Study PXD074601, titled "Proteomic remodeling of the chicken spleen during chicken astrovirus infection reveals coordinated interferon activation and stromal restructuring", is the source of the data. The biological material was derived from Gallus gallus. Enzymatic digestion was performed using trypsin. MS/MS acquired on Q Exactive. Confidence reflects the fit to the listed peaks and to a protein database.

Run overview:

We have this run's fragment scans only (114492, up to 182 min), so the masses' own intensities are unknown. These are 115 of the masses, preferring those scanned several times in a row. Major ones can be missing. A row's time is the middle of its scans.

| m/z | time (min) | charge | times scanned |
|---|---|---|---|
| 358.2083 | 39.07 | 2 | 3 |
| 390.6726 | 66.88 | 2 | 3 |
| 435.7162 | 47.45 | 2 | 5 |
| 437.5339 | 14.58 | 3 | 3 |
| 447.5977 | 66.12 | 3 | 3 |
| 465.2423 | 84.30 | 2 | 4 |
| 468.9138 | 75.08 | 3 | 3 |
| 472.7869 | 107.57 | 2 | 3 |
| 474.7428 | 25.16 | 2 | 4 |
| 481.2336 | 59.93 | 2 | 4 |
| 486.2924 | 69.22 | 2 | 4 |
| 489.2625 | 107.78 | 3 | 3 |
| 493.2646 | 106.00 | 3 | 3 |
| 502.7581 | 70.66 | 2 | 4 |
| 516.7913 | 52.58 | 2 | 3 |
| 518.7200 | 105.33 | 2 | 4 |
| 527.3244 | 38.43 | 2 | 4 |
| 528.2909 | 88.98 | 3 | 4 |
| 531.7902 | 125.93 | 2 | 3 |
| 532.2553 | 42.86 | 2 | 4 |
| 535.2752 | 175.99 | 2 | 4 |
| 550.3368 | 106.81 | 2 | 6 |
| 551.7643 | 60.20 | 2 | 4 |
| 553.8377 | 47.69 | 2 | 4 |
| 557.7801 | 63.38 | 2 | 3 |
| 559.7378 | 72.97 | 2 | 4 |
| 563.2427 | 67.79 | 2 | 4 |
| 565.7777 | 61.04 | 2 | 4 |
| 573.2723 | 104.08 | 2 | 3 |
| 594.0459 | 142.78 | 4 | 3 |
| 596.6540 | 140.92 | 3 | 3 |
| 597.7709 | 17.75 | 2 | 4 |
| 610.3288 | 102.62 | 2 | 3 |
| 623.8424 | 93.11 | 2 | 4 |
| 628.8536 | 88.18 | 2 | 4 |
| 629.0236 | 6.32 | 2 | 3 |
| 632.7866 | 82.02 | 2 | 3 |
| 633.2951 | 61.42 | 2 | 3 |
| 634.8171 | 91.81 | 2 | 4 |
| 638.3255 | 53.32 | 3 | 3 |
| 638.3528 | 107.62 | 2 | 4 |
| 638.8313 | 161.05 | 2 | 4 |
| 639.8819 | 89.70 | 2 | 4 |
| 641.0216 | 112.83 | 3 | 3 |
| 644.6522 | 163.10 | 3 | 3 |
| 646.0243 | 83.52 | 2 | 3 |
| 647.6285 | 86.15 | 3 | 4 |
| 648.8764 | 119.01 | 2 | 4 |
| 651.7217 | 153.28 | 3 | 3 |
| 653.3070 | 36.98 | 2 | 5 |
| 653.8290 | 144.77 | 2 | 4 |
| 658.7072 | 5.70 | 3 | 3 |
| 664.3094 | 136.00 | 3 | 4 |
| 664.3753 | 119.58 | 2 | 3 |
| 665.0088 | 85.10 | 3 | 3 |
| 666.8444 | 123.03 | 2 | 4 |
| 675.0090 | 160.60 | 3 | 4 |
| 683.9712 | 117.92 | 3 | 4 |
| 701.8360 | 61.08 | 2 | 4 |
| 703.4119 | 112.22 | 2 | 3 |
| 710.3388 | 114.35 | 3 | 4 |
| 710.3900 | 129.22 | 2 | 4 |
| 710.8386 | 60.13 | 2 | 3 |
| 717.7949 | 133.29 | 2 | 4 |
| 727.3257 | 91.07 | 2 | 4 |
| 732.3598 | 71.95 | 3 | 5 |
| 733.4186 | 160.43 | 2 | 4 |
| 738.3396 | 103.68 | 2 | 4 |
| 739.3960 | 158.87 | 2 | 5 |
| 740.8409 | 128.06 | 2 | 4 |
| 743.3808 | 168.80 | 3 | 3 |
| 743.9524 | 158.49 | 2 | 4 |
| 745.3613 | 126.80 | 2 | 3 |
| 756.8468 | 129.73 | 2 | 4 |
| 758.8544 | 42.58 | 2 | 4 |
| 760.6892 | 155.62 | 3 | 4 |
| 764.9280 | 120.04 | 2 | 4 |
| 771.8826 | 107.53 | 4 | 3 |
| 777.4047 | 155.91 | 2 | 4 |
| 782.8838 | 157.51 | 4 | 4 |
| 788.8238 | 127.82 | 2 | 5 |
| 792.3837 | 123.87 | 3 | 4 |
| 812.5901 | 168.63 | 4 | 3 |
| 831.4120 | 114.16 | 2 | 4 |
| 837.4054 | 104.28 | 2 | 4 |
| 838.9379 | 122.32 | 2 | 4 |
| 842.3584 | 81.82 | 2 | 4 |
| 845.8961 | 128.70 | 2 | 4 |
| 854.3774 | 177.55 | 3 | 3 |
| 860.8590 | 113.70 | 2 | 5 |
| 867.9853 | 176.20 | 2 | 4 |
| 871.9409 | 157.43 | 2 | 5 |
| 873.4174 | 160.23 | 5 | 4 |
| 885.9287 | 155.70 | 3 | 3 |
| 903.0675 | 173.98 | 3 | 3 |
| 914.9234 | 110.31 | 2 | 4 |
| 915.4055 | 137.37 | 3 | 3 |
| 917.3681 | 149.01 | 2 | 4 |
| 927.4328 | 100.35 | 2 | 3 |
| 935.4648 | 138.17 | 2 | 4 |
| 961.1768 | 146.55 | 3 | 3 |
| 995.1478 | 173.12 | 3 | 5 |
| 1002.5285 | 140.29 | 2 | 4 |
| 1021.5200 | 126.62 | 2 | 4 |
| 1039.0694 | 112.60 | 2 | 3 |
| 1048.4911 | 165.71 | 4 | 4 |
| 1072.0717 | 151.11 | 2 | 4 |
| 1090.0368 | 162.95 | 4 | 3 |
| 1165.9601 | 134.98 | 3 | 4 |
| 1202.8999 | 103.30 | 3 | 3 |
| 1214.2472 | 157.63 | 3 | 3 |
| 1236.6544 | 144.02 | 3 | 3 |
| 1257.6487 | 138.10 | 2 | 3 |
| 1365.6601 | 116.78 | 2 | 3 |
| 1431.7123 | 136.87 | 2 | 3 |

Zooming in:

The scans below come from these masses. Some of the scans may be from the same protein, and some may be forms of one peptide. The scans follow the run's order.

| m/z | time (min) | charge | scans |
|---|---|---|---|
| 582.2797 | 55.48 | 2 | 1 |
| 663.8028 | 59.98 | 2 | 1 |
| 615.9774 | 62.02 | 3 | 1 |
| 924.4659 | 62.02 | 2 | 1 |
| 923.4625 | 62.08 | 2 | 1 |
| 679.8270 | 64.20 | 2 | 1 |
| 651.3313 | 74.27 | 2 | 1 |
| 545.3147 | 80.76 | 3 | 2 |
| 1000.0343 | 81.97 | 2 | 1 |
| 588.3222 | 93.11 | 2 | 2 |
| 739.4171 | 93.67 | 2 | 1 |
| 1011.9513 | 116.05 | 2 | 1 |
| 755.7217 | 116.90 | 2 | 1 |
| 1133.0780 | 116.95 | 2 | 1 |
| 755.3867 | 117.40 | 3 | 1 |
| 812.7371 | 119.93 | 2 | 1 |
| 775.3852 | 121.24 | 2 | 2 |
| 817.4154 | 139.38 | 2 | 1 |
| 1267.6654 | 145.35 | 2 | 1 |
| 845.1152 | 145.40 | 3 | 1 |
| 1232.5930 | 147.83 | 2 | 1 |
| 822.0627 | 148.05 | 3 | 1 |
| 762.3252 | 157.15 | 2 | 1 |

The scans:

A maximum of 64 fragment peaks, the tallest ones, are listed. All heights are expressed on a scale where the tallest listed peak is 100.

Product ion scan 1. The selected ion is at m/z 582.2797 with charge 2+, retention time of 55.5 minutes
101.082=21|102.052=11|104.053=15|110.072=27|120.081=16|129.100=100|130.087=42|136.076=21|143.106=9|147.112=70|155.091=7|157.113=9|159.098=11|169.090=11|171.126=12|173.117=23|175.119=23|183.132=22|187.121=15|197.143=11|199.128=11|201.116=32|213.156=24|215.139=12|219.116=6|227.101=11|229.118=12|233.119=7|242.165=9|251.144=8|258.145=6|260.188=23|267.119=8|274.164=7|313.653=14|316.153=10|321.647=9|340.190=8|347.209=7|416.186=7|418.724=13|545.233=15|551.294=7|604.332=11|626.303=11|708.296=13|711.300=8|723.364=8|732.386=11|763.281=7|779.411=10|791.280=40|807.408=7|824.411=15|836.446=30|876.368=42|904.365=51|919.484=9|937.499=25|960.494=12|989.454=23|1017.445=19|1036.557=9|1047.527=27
Fragment matches: y1-NH3+ = 130.087; y1+ = 147.112; b6++ = 321.647; b4+ = 416.186; b5+ = 545.233; a7+ = 763.281; b7+ = 791.280; a8+ = 876.368; b8+ = 904.365; a9+ = 989.454; b9+ = 1017.445
Proposed sequence: SGRDEPC(mmts)LLK
Match confidence: firm, 99%
From: Filamin B (FLNB, A0A1D5NYG3)

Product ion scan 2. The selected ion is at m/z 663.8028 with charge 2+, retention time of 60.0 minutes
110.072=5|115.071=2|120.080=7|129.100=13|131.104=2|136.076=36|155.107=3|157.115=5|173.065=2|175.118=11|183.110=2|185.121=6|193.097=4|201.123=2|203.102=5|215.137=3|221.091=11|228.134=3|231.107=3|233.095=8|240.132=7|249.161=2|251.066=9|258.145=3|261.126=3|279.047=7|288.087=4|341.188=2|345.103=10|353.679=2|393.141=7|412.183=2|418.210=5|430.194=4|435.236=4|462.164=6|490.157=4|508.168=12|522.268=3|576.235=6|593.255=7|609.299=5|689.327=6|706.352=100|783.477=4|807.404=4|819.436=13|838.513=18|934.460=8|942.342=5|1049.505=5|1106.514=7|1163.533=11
Fragment matches: immonium Y = 136.076; y1+ = 175.118; a2+ = 193.097; b2+ = 221.091; int(GGDD) = 345.103; y6++ = 353.679; b4+ = 393.141; y3-NH3+ = 418.210; y3+ = 435.236; b5-H2O+ = 490.157; b5+ = 508.168; y4+ = 522.268; y5+ = 609.299; y6-NH3+ = 689.327; y6+ = 706.352; y7+ = 819.436; y8+ = 934.460; y10+ = 1106.514; y11+ = 1163.533
Proposed sequence: YGGDDIPSSPYR
Match confidence: firm, 99%
From: Filamin B (FLNB, A0A1D5NYG3)

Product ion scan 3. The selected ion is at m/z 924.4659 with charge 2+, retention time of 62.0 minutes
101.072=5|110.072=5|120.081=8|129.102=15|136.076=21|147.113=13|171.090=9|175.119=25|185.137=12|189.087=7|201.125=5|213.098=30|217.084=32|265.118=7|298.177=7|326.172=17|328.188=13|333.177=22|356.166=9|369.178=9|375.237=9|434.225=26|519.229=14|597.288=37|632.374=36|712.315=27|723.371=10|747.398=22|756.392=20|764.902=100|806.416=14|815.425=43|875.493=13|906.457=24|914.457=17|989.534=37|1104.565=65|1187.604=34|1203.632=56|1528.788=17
Fragment matches: y1+ = 175.119; a2+ = 189.087; int(TV) = 201.125; b2+ = 217.084; int(PDI) = 326.172; int(DIV) = 328.188; y3+ = 375.237; y6+ = 632.374; y7+ = 747.398; y14-NH3++ = 756.392; y14++ = 764.902; y15-H2O++ = 806.416; y15++ = 815.425; y8+ = 875.493; parent-H2O++ = 914.457; y9+ = 989.534; y10+ = 1104.565; y11+ = 1203.632; y14+ = 1528.788
Proposed sequence: TDTPDIVDNKDGTVTVR isolated at M+2
Match confidence: firm, 99%
From: Filamin B (FLNB, A0A1D5NYG3)

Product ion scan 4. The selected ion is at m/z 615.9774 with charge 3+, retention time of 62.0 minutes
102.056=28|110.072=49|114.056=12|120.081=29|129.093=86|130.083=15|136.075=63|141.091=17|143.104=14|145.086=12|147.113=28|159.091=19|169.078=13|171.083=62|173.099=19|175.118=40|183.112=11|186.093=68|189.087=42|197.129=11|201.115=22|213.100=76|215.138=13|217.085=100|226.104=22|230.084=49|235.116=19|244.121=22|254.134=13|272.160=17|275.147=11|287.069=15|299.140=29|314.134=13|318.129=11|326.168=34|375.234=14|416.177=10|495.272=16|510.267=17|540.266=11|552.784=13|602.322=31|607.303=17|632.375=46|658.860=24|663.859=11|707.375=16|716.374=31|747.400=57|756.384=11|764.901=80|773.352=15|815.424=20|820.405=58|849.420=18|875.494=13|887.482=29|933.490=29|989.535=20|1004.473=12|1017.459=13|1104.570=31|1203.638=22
Fragment matches: y1+ = 175.118; a2+ = 189.087; b2+ = 217.085; int(DTP) = 314.134; b3+ = 318.129; y3+ = 375.234; y9++ = 495.272; y14+++ = 510.267; int(PDIVD) = 540.266; y10++ = 552.784; y11++ = 602.322; y6+ = 632.375; y12++ = 658.860; y13-H2O++ = 707.375; y13++ = 716.374; y7+ = 747.400; y14-NH3++ = 756.384; y14++ = 764.901; y15++ = 815.424; y8+ = 875.494; y9+ = 989.535; y10+ = 1104.570; y11+ = 1203.638
Proposed sequence: TDTPDIVDNKDGTVTVR
Match confidence: firm, 99%
From: Filamin B (FLNB, A0A1D5NYG3)

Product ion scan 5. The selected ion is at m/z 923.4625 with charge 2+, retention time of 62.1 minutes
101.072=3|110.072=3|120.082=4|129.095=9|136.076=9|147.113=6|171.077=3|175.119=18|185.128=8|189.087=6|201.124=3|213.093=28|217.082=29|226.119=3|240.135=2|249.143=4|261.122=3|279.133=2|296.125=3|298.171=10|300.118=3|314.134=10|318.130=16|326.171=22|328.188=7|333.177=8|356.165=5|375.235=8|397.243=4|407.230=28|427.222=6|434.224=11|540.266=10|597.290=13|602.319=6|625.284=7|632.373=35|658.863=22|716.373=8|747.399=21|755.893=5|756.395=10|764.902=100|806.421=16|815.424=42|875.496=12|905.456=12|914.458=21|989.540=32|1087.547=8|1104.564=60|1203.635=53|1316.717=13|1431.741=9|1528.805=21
The same neutral mass as scan 4, in a different charge state and at about the same time. Shared peaks include scan 4's y9+, y10+, y11+, y11++, y12++, y13++, y14++ and y15++.
Fragment matches: y1+ = 175.119; a2+ = 189.087; int(TV) = 201.124; b2+ = 217.082; int(DTP-H2O) = 296.125; b3-H2O+ = 300.118; int(DTP) = 314.134; b3+ = 318.130; int(PDI) = 326.171; int(DIV) = 328.188; y3+ = 375.235; int(TPDI) = 427.222; int(PDIVD) = 540.266; y11++ = 602.319; b6-H2O+ = 625.284; y6+ = 632.373; y12++ = 658.863; y13++ = 716.373; y7+ = 747.399; y14-H2O++ = 755.893; y14-NH3++ = 756.395; y14++ = 764.902; y15-H2O++ = 806.421; y15++ = 815.424; y8+ = 875.496; parent-H2O++ = 914.458; y9+ = 989.540; y10-NH3+ = 1087.547; y10+ = 1104.564; y11+ = 1203.635; y12+ = 1316.717; y13+ = 1431.741; y14+ = 1528.805
Proposed sequence: TDTPDIVDNKDGTVTVR
Match confidence: firm, 99%
From: Filamin B (FLNB, A0A1D5NYG3)

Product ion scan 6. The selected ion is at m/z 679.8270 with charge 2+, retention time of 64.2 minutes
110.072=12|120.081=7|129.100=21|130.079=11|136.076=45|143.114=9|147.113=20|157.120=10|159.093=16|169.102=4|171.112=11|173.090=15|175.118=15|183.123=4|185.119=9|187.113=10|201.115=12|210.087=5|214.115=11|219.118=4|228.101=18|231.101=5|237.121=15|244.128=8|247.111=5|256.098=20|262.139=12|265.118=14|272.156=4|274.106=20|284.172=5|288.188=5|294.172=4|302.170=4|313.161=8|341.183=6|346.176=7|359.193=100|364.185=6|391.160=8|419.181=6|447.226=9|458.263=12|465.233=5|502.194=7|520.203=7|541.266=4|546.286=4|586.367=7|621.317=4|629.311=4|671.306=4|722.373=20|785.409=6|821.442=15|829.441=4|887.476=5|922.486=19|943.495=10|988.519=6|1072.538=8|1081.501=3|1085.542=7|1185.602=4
Fragment matches: immonium Y = 136.076; y1+ = 147.113; int(TY-CO) = 237.121; y2-H2O+ = 244.128; b3-H2O+ = 256.098; y2+ = 262.139; int(TY) = 265.118; b3+ = 274.106; int(TVT) = 302.170; y3-H2O+ = 341.183; int(YTV-H2O) = 346.176; y3+ = 359.193; int(YTV) = 364.185; y4+ = 458.263; int(TYTV) = 465.233; b5-H2O+ = 520.203; y5+ = 621.317; parent-NH3++ = 671.306; y6+ = 722.373; y7+ = 821.442; y8+ = 922.486; y9+ = 1085.542
Proposed sequence: DGTYTVTYVPDK
Match confidence: firm, 99%
From: Filamin B (FLNB, A0A1D5NYG3)

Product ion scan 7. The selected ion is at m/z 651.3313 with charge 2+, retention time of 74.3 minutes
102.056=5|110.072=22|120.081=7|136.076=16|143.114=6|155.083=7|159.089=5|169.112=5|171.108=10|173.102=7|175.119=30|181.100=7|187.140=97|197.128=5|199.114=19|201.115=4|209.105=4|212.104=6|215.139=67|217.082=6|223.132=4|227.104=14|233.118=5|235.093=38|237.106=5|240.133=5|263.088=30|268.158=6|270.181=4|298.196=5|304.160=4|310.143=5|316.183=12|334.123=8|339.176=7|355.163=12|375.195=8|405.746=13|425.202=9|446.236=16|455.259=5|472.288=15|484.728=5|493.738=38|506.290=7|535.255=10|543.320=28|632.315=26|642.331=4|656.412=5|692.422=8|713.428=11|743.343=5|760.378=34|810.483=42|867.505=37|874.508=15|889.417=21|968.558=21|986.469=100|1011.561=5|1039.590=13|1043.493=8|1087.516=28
Fragment matches: y1+ = 175.119; int(GPG) = 212.104; a2+ = 235.093; b2+ = 263.088; b3+ = 334.123; y8++ = 405.746; y4-NH3+ = 455.259; y4+ = 472.288; y5+ = 543.320; parent-H2O++ = 642.331; y6+ = 656.412; y7+ = 713.428; y8+ = 810.483; y9+ = 867.505; y10+ = 968.558; y11+ = 1039.590
Proposed sequence: C(mmts)LATGPGIAPTVR
Match confidence: good, 90%
From: Filamin B (FLNB, A0A1D5NYG3)

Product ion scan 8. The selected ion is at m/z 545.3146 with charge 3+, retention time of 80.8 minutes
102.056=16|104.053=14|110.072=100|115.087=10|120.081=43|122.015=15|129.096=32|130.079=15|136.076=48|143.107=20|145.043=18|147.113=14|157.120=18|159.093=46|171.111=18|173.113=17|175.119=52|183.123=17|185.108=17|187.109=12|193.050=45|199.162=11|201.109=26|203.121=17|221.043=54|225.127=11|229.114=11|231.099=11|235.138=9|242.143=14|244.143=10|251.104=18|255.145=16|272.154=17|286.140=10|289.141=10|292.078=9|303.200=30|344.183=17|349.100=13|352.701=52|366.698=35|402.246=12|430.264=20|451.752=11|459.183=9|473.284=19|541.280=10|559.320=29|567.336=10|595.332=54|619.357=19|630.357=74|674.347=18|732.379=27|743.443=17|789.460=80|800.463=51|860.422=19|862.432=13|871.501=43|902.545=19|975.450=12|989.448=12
Fragment matches: immonium H = 110.072; immonium F = 120.081; y1+ = 175.119; y2-NH3+ = 255.145; b6++ = 366.698; b8++ = 451.752; a5+ = 567.336; b5+ = 595.332; y5+ = 619.357; y7+ = 789.460; y8+ = 902.545
Proposed sequence: RLPNNHIGISFIPR
Match confidence: good, 90%
From: Filamin B (FLNB, A0A1D5NYG3)

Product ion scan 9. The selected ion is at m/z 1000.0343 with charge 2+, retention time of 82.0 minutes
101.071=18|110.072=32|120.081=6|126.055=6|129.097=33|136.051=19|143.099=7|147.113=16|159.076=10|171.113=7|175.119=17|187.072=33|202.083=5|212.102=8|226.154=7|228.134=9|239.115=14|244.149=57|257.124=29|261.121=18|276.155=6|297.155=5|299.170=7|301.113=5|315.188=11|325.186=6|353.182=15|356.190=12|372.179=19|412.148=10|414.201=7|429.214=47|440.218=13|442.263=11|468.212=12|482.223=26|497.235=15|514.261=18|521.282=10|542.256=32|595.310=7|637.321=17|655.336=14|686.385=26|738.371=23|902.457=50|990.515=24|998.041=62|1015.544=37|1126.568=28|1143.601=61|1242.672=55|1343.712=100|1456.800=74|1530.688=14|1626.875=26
Fragment matches: immonium Q = 101.071; y1+ = 147.113; a2+ = 159.076; int(GL) = 171.113; b2+ = 187.072; y2-H2O+ = 226.154; int(VQ) = 228.134; int(AGQ) = 257.124; int(QGL) = 299.170; int(GQGL) = 356.190; b5-NH3+ = 412.148; int(LTVQ) = 442.263; a6+ = 514.261; b6+ = 542.256; b7-H2O+ = 637.321; b7+ = 655.336; y6+ = 686.385; b8-H2O+ = 738.371; y8+ = 902.457; parent-H2O++ = 990.515; y9+ = 1015.544; y10-NH3+ = 1126.568; y10+ = 1143.601; y11+ = 1242.672; y12+ = 1343.712; y13+ = 1456.800
Proposed sequence: DAGQGLLTVQITDQEGKPK isolated at M+1
Match confidence: firm, 99%
From: Filamin B (FLNB, A0A1D5NYG3)

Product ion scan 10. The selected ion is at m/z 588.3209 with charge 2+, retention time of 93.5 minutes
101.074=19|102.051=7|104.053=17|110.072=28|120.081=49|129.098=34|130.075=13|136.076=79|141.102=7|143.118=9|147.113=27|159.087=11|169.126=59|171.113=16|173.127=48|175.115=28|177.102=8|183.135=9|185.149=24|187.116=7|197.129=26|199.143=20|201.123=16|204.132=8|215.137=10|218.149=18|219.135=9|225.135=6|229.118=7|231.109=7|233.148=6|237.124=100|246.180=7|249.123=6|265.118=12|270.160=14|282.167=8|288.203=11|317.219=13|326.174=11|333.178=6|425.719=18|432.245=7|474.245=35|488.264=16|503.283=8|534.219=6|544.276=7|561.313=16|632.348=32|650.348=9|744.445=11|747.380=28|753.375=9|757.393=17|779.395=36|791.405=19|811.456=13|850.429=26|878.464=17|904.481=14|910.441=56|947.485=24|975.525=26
Fragment matches: immonium F = 120.081; y1+ = 147.113; a2+ = 173.127; b2+ = 201.123; y2+ = 218.149; int(PVE) = 326.174; y3+ = 333.178; y4+ = 432.245; y9++ = 488.264; y5+ = 503.283; int(PVEFA) = 544.276; y6-H2O+ = 632.348; y6+ = 650.348; y7+ = 779.395; y8+ = 878.464; y9+ = 975.525
Proposed sequence: SLPVEFAVDAK
Match confidence: firm, 99%
From: Filamin B (FLNB, A0A1D5NYG3)

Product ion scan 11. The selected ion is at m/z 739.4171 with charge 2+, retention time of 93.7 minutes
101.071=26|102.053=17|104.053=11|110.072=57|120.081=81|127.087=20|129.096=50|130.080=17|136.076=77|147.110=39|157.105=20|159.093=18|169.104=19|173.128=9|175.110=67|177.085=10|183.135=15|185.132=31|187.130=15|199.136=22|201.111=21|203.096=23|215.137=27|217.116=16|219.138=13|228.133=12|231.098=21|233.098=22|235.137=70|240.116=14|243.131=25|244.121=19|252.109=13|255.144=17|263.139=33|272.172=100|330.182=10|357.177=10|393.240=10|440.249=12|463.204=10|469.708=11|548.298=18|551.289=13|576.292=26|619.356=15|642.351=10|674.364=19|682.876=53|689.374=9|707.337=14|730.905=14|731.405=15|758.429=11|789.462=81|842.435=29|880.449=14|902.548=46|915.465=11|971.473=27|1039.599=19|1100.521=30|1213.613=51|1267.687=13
Relative to scan 8, this peptide measures about 156.10 Da lighter. Shared peaks include that scan's y5+, y7+ and y8+.
Fragment matches: immonium H = 110.072; immonium F = 120.081; y2-NH3+ = 255.144; y2+ = 272.172; int(PNNH) = 463.204; a5+ = 548.298; b5+ = 576.292; y5+ = 619.356; y12-NH3++ = 674.364; y12++ = 682.876; b6+ = 689.374; parent-NH3++ = 730.905; parent-NH3++ isotope = 731.405; y7+ = 789.462; y8+ = 902.548; y9+ = 1039.599; y11+ = 1267.687
Proposed sequence: LPNNHIGISFIPR
Match confidence: firm, 99%
From: Filamin B (FLNB, A0A1D5NYG3)

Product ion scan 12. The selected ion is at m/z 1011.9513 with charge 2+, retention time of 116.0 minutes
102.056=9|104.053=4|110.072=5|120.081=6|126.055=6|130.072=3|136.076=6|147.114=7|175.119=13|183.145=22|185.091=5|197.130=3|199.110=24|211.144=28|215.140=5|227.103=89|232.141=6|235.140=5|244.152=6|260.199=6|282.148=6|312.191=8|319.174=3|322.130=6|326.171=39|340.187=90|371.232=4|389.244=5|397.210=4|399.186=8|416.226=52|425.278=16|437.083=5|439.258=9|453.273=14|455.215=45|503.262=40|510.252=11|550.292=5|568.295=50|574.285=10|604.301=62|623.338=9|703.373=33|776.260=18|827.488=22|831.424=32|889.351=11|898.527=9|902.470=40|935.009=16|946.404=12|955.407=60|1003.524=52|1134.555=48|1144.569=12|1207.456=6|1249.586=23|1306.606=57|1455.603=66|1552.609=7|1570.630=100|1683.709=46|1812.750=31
Fragment matches: immonium E = 102.056; immonium M = 104.053; y1+ = 175.119; int(SP) = 185.091; int(PE-CO) = 199.110; b2+ = 211.144; int(PE) = 227.103; y2+ = 232.141; a3+ = 312.191; y3+ = 319.174; b3+ = 340.187; y4+ = 416.226; a4+ = 425.278; int(DC(mmts)GD) = 437.083; b4+ = 453.273; int(PEID) = 455.215; y5+ = 503.262; b5-H2O+ = 550.292; b5+ = 568.295; y6+ = 604.301; y7+ = 703.373; y8+ = 831.424; b8+ = 889.351; y9+ = 902.470; y18-H2O++ = 946.404; y18++ = 955.407; y10+ = 1003.524; y11+ = 1134.555; y12+ = 1249.586; y13+ = 1306.606; y14+ = 1455.603; y15-H2O+ = 1552.609; y15+ = 1570.630; y16+ = 1683.709; y17+ = 1812.750
Proposed sequence: IPEIDC(mmts)GDMTAQVTSPSGR
Match confidence: firm, 99%
From: Filamin B (FLNB, A0A1D5NYG3)

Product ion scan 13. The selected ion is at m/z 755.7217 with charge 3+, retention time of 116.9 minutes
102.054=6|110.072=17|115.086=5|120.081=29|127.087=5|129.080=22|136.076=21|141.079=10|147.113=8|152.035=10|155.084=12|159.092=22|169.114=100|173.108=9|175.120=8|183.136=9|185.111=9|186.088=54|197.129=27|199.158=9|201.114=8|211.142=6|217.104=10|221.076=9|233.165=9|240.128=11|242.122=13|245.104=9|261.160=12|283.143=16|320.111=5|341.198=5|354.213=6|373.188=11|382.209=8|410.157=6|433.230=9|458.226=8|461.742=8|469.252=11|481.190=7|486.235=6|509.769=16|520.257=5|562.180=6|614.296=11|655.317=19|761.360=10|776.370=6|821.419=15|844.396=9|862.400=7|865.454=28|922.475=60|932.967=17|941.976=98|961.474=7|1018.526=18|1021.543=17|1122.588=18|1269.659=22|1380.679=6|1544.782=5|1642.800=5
Fragment matches: immonium E = 102.054; immonium H = 110.072; immonium F = 120.081; y1+ = 147.113; b2+ = 186.088; int(PV) = 197.129; int(PL) = 211.142; b3+ = 283.143; a4+ = 354.213; int(PFQ) = 373.188; b4+ = 382.209; y9++ = 433.230; y10++ = 461.742; y5+ = 469.252; int(PGSPF) = 486.235; int(PFQF) = 520.257; int(PGSPFQ) = 614.296; y7+ = 655.317; y16++ = 821.419; y9+ = 865.454; y10+ = 922.475; y19-H2O++ = 932.967; y19++ = 941.976; y11+ = 1021.543; y12+ = 1122.588; y13+ = 1269.659; y15+ = 1544.782
Proposed sequence: GQPVPGSPFQFTVGPLGEGGAHK isolated at M+1
Match confidence: firm, 99%
From: Filamin B (FLNB, A0A1D5NYG3)

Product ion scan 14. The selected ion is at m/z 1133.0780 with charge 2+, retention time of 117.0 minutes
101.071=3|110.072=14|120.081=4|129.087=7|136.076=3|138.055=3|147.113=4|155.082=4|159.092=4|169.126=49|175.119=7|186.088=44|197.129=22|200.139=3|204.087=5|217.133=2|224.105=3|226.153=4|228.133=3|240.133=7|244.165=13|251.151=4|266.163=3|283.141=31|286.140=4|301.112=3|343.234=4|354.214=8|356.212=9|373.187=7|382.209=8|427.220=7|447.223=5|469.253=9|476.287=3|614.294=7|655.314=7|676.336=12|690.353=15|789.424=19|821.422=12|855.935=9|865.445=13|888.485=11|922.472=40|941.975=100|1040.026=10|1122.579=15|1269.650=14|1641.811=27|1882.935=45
Fragment matches: immonium Q = 101.071; immonium H = 110.072; immonium F = 120.081; y1+ = 147.113; int(PG) = 155.082; b2+ = 186.088; int(PV) = 197.129; b3+ = 283.141; int(GEGG) = 301.112; a4+ = 354.214; int(PFQ) = 373.187; b4+ = 382.209; y5+ = 469.253; int(PGSPFQ) = 614.294; y7+ = 655.314; y14-H2O++ = 690.353; y16++ = 821.422; y17-H2O++ = 855.935; y9+ = 865.445; y10+ = 922.472; y19++ = 941.975; y21++ = 1040.026; y12+ = 1122.579; y13+ = 1269.650; y16+ = 1641.811; y19+ = 1882.935
Proposed sequence: GQPVPGSPFQFTVGPLGEGGAHK isolated at M+1
Match confidence: firm, 99%
From: Filamin B (FLNB, A0A1D5NYG3)

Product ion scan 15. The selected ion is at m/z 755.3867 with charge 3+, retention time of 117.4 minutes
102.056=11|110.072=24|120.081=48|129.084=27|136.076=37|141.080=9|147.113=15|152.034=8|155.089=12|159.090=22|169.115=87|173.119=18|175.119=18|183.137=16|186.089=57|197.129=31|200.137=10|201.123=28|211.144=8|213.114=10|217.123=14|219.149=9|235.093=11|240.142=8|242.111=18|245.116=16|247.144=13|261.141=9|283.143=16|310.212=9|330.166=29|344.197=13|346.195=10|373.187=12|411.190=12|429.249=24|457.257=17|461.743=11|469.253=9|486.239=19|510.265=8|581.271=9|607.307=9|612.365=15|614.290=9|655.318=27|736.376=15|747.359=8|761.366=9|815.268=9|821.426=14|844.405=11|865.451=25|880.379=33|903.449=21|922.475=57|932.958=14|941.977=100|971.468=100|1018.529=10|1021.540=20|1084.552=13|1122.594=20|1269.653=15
Fragment matches: immonium E = 102.056; immonium H = 110.072; immonium F = 120.081; y1+ = 147.113; b2+ = 186.089; b3+ = 283.143; int(PFQ) = 373.187; y10++ = 461.743; y5+ = 469.253; int(PGSPF) = 486.239; y6-NH3+ = 581.271; y7+ = 655.318; y16++ = 821.426; y9+ = 865.451; y10+ = 922.475; y19++ = 941.977; y11+ = 1021.540; y12+ = 1122.594; y13+ = 1269.653
Proposed sequence: GQPVPGSPFQFTVGPLGEGGAHK
Match confidence: firm, 99%
From: Filamin B (FLNB, A0A1D5NYG3)

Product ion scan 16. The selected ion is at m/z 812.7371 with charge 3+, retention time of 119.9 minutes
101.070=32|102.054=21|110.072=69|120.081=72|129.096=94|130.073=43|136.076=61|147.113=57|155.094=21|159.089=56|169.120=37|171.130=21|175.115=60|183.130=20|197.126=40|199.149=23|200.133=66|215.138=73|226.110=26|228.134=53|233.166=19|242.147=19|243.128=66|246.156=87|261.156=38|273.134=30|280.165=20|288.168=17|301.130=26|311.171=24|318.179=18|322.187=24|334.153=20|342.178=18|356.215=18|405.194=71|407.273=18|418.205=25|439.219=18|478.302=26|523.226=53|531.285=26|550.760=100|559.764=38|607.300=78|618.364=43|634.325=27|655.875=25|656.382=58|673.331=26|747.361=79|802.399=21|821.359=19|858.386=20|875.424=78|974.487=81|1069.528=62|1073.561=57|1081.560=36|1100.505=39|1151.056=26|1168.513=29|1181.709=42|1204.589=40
Fragment matches: immonium Q = 101.070; immonium E = 102.054; immonium H = 110.072; y2+ = 246.156; int(VPN) = 311.171; y4+ = 418.205; b5+ = 523.226; y5+ = 531.285; b11-H2O++ = 550.760; b11++ = 559.764; b12-H2O++ = 607.300; y7+ = 747.361; b8+ = 821.359; y8-NH3+ = 858.386; y8+ = 875.424; y9+ = 974.487; y10+ = 1073.561; b11-H2O+ = 1100.505; y11+ = 1204.589
Proposed sequence: N(deam)GNHVPNSPVTIMVVQSEIGDAR isolated at M+1
Match confidence: fair, 75%
Runners-up: NGN(deam)HVPNSPVTIMVVQSEIGDAR isolated at M+1 [speculative, 15%]
From: Filamin B (FLNB, A0A1D5NYG3)

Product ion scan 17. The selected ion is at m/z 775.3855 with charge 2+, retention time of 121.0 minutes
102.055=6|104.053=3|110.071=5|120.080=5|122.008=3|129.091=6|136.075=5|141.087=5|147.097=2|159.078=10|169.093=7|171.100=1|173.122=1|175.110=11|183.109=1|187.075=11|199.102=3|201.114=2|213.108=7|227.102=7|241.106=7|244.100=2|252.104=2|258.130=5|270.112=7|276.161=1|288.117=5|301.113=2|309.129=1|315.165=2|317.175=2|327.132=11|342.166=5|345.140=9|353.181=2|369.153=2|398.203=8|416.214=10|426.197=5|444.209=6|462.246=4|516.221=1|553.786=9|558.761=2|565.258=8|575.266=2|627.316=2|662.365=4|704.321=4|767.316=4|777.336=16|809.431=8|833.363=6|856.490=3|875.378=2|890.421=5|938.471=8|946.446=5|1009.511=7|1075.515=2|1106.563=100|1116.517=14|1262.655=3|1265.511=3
Fragment matches: immonium E = 102.055; immonium F = 120.080; a2+ = 159.078; b3-H2O+ = 270.112; b3+ = 288.117; b4-H2O+ = 327.132; b4+ = 345.140; a5+ = 416.214; b5-H2O+ = 426.197; b5+ = 444.209; y3+ = 462.246; y9++ = 553.786; y5+ = 662.365; y6+ = 809.431; y7+ = 938.471; y8+ = 1009.511; y9+ = 1106.563; y11+ = 1262.655
Proposed sequence: GETGVPAEFSIWTR
Match confidence: firm, 99%
From: Filamin B (FLNB, A0A1D5NYG3)
Looks chimeric with: MQQQMLDLEEQLEEEEAAR (3+), giving b4+ = 516.221; y6+ = 704.321; y7+ = 833.363; b7+ = 875.378; y8+ = 946.446

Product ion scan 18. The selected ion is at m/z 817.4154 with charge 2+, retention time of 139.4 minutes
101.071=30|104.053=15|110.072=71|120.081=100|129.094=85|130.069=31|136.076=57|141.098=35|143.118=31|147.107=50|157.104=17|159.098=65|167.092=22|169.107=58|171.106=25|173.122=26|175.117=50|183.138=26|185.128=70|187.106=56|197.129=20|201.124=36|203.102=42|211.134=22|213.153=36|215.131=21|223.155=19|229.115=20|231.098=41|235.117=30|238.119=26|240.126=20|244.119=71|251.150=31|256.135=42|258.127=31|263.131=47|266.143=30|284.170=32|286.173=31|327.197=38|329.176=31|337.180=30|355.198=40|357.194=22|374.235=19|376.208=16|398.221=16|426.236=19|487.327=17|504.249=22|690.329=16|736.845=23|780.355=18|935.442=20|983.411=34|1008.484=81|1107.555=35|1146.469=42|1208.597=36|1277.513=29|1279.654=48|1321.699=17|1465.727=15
Fragment matches: b3-H2O+ = 238.119; b4+ = 355.198; y3+ = 374.235; b5+ = 426.236; y4+ = 487.327; y9+ = 1008.484; y10+ = 1107.555; y11+ = 1208.597; y12+ = 1279.654; y14+ = 1465.727
Proposed sequence: APSVATVGSIC(mmts)DLNLK
Match confidence: good, 90%
From: Filamin B (FLNB, A0A1D5NYG3)

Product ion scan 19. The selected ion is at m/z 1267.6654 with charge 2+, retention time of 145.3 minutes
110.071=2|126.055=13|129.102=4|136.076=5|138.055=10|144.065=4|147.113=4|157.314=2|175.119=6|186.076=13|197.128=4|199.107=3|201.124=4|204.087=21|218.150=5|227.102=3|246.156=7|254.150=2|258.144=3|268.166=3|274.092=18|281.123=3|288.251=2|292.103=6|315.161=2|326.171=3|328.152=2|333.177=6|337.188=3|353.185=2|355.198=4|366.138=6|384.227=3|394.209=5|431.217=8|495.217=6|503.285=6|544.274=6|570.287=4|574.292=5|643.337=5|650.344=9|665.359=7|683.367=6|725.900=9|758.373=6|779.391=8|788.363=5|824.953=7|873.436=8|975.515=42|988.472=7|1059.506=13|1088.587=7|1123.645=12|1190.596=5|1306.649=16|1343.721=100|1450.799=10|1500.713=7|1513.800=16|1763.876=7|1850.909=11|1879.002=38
Fragment matches: y1-H2O+ = 129.102; immonium Y = 136.076; y1+ = 147.113; int(PV) = 197.128; b2+ = 201.124; y2+ = 218.150; b3-H2O+ = 254.150; int(GLS) = 258.144; int(PGL) = 268.166; y3-H2O+ = 315.161; int(PVE) = 326.171; y3+ = 333.177; int(PGLS) = 355.198; y5+ = 503.285; int(PVEFA) = 544.274; b7+ = 570.287; y6+ = 650.344; b8-H2O+ = 665.359; b8+ = 683.367; y7+ = 779.391; y9+ = 975.515; b12-H2O+ = 1059.506; y10+ = 1088.587; b13+ = 1190.596; y13+ = 1343.721; y15+ = 1513.800
Proposed sequence: VTASGPGLSSYGIPASLPVEFAVDAK isolated at M+1
Match confidence: firm, 99%
From: Filamin B (FLNB, A0A1D5NYG3)

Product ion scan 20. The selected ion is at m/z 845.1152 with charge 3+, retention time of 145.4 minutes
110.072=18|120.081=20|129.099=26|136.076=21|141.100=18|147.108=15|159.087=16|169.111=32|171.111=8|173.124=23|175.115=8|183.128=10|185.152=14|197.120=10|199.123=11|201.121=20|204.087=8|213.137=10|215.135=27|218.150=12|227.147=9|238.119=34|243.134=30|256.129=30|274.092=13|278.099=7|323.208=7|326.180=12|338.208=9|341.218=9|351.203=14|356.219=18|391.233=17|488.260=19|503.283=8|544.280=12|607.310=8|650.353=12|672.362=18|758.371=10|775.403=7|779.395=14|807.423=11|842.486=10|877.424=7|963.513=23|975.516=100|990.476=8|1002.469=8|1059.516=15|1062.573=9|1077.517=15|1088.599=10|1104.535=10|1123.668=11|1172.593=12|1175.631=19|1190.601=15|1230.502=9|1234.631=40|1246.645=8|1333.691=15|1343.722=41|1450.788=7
Against scan 10, the neutral mass is about 1357.70 Da heavier. Shared peaks include scan 10's y2+, y5+, y6+, y7+, y9+ and y9++.
Fragment matches: immonium F = 120.081; immonium Y = 136.076; b2+ = 201.121; y2+ = 218.150; int(PAS-H2O) = 238.119; int(PAS) = 256.129; y9++ = 488.260; y5+ = 503.283; int(PVEFA) = 544.280; y6+ = 650.353; y13++ = 672.362; y7+ = 779.395; y9+ = 975.516; b12-H2O+ = 1059.516; b12+ = 1077.517; y10+ = 1088.599; b13-H2O+ = 1172.593; y11+ = 1175.631; b13+ = 1190.601; y13+ = 1343.722
Proposed sequence: VTASGPGLSSYGIPASLPVEFAVDAK
Match confidence: good, 90%
From: Filamin B (FLNB, A0A1D5NYG3)
Looks chimeric with: EILVGDVGVTVTDPFK (2+), giving b2+ = 243.134; b3+ = 356.219; y3+ = 391.233; y5+ = 607.310; y7+ = 807.423; y9+ = 963.513; y12+ = 1234.631; y13+ = 1333.691

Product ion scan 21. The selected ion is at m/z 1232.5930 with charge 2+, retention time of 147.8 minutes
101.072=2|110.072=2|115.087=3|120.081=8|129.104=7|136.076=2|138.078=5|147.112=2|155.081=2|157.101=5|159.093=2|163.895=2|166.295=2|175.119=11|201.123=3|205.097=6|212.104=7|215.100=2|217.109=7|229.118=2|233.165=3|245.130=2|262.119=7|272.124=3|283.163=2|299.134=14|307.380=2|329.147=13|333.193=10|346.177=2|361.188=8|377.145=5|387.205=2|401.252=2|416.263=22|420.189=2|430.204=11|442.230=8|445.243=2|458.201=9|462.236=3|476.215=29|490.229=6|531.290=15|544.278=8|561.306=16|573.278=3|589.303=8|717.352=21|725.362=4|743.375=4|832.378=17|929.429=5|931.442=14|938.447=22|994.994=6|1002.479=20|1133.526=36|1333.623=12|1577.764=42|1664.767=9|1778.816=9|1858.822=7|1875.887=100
Fragment matches: immonium F = 120.081; y1+ = 175.119; int(TV) = 201.123; b2+ = 205.097; int(PN) = 212.104; int(VD) = 215.100; int(DI) = 229.118; int(PF) = 245.130; b3+ = 262.119; int(GVD) = 272.124; int(PNS) = 299.134; int(GGVD) = 329.147; a4+ = 333.193; int(PFT) = 346.177; b4+ = 361.188; y4+ = 416.263; int(PFTV) = 445.243; b5-H2O+ = 458.201; b5+ = 476.215; y5+ = 531.290; a6+ = 561.306; b6+ = 589.303; y7+ = 717.352; y8+ = 832.378; y9+ = 931.442; y18++ = 938.447; y19++ = 994.994; y10+ = 1002.479; y11+ = 1133.526; y13+ = 1333.623; y15+ = 1577.764; y17+ = 1778.816; y18+ = 1875.887
Proposed sequence: FGGVDIPNSPFTVMAVDADDAAVR
Match confidence: firm, 99%
From: Filamin B (FLNB, A0A1D5NYG3)

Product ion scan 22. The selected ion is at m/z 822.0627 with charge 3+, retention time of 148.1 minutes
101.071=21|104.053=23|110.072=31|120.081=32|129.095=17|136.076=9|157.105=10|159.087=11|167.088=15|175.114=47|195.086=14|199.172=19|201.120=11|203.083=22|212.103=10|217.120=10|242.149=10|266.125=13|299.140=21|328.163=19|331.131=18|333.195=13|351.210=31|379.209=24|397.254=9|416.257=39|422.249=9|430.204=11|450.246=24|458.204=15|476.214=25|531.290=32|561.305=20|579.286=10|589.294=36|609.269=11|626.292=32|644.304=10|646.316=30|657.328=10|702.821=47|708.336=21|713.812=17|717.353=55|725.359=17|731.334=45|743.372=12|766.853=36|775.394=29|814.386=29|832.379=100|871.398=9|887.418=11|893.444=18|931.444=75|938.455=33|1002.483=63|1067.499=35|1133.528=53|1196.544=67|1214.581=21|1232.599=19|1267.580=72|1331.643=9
The same neutral mass as scan 21, in a different charge state and at about the same time. The peaks in common include that scan's y4+, y5+, y7+, y8+, y9+, y10+, y11+ and y18++.
Fragment matches: immonium M = 104.053; immonium F = 120.081; int(MA) = 203.083; int(PN) = 212.103; int(AAV) = 242.149; y4+ = 416.257; b5-H2O+ = 458.204; b5+ = 476.214; y5+ = 531.290; a6+ = 561.305; b6+ = 589.294; int(PNSPFT) = 644.304; y6+ = 646.316; y7+ = 717.353; y8+ = 832.379; b9+ = 887.418; y9+ = 931.444; y18++ = 938.455; y10+ = 1002.483; y11+ = 1133.528; b12-H2O+ = 1214.581; b12+ = 1232.599; b13+ = 1331.643
Proposed sequence: FGGVDIPNSPFTVMAVDADDAAVR
Match confidence: firm, 99%
From: Filamin B (FLNB, A0A1D5NYG3)

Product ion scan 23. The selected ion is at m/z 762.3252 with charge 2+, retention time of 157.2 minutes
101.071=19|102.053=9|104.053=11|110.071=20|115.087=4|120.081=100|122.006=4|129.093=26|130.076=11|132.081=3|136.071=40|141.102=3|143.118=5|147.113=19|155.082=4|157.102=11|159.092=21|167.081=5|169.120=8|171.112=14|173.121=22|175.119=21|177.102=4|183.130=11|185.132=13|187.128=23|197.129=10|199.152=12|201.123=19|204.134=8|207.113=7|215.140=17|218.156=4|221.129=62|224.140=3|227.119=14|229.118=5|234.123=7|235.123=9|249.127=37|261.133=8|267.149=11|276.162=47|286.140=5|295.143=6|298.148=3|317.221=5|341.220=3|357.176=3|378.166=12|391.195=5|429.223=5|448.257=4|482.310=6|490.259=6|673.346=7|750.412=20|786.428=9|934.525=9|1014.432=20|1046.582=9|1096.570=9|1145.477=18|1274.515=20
Fragment matches: immonium M = 104.053; immonium F = 120.081; y1+ = 175.119; a2+ = 221.129; b2+ = 249.127; y2+ = 276.162; b3+ = 378.166; y3+ = 391.195; y4+ = 490.259; y6+ = 750.412; y8+ = 1014.432; y9+ = 1145.477; y10+ = 1274.515
Proposed sequence: TFEMC(mmts)DFIVDTR isolated at M+1
Match confidence: firm, 99%
From: Filamin B (FLNB, A0A1D5NYG3)

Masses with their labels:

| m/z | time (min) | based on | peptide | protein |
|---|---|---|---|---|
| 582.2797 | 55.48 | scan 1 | SGRDEPC(mmts)LLK | FLNB |
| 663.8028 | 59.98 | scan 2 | YGGDDIPSSPYR | FLNB |
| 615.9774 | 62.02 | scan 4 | TDTPDIVDNKDGTVTVR | FLNB |
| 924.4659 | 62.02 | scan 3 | TDTPDIVDNKDGTVTVR isolated at M+2 | FLNB |
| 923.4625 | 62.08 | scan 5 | TDTPDIVDNKDGTVTVR | FLNB |
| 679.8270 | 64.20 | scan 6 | DGTYTVTYVPDK | FLNB |
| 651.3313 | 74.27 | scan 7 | C(mmts)LATGPGIAPTVR | FLNB |
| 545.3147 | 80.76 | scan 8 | RLPNNHIGISFIPR | FLNB |
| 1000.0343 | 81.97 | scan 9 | DAGQGLLTVQITDQEGKPK isolated at M+1 | FLNB |
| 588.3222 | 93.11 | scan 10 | SLPVEFAVDAK | FLNB |
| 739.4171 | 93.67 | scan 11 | LPNNHIGISFIPR | FLNB |
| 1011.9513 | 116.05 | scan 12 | IPEIDC(mmts)GDMTAQVTSPSGR | FLNB |
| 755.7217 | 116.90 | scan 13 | GQPVPGSPFQFTVGPLGEGGAHK isolated at M+1 | FLNB |
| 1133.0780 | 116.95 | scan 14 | GQPVPGSPFQFTVGPLGEGGAHK isolated at M+1 | FLNB |
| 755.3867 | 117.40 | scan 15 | GQPVPGSPFQFTVGPLGEGGAHK | FLNB |
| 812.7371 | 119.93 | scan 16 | N(deam)GNHVPNSPVTIMVVQSEIGDAR isolated at M+1 (uncertain) | FLNB |
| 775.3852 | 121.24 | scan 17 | GETGVPAEFSIWTR | FLNB |
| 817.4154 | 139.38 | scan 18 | APSVATVGSIC(mmts)DLNLK | FLNB |
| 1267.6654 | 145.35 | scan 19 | VTASGPGLSSYGIPASLPVEFAVDAK isolated at M+1 | FLNB |
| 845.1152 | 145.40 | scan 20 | VTASGPGLSSYGIPASLPVEFAVDAK | FLNB |
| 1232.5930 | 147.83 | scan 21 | FGGVDIPNSPFTVMAVDADDAAVR | FLNB |
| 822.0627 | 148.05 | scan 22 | FGGVDIPNSPFTVMAVDADDAAVR | FLNB |
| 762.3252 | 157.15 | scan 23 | TFEMC(mmts)DFIVDTR isolated at M+1 | FLNB |

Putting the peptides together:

- Scans 1, 2, 3, 4, 5, 6, 7, 8, 9, 10, 11, 12, 13, 14, 15, 16, 17, 18, 19, 20, 21, 22 and 23: 17 peptides of Filamin B (FLNB, A0A1D5NYG3). These scans cover residues 1569-1613, 1622-1633, 1643-1654, 1666-1678, 1739-1762, 1821-1837, 1996-2019, 2031-2053, 2067-2078, 2155-2189, 2223-2245 and 2256-2269 of its 2652 residues.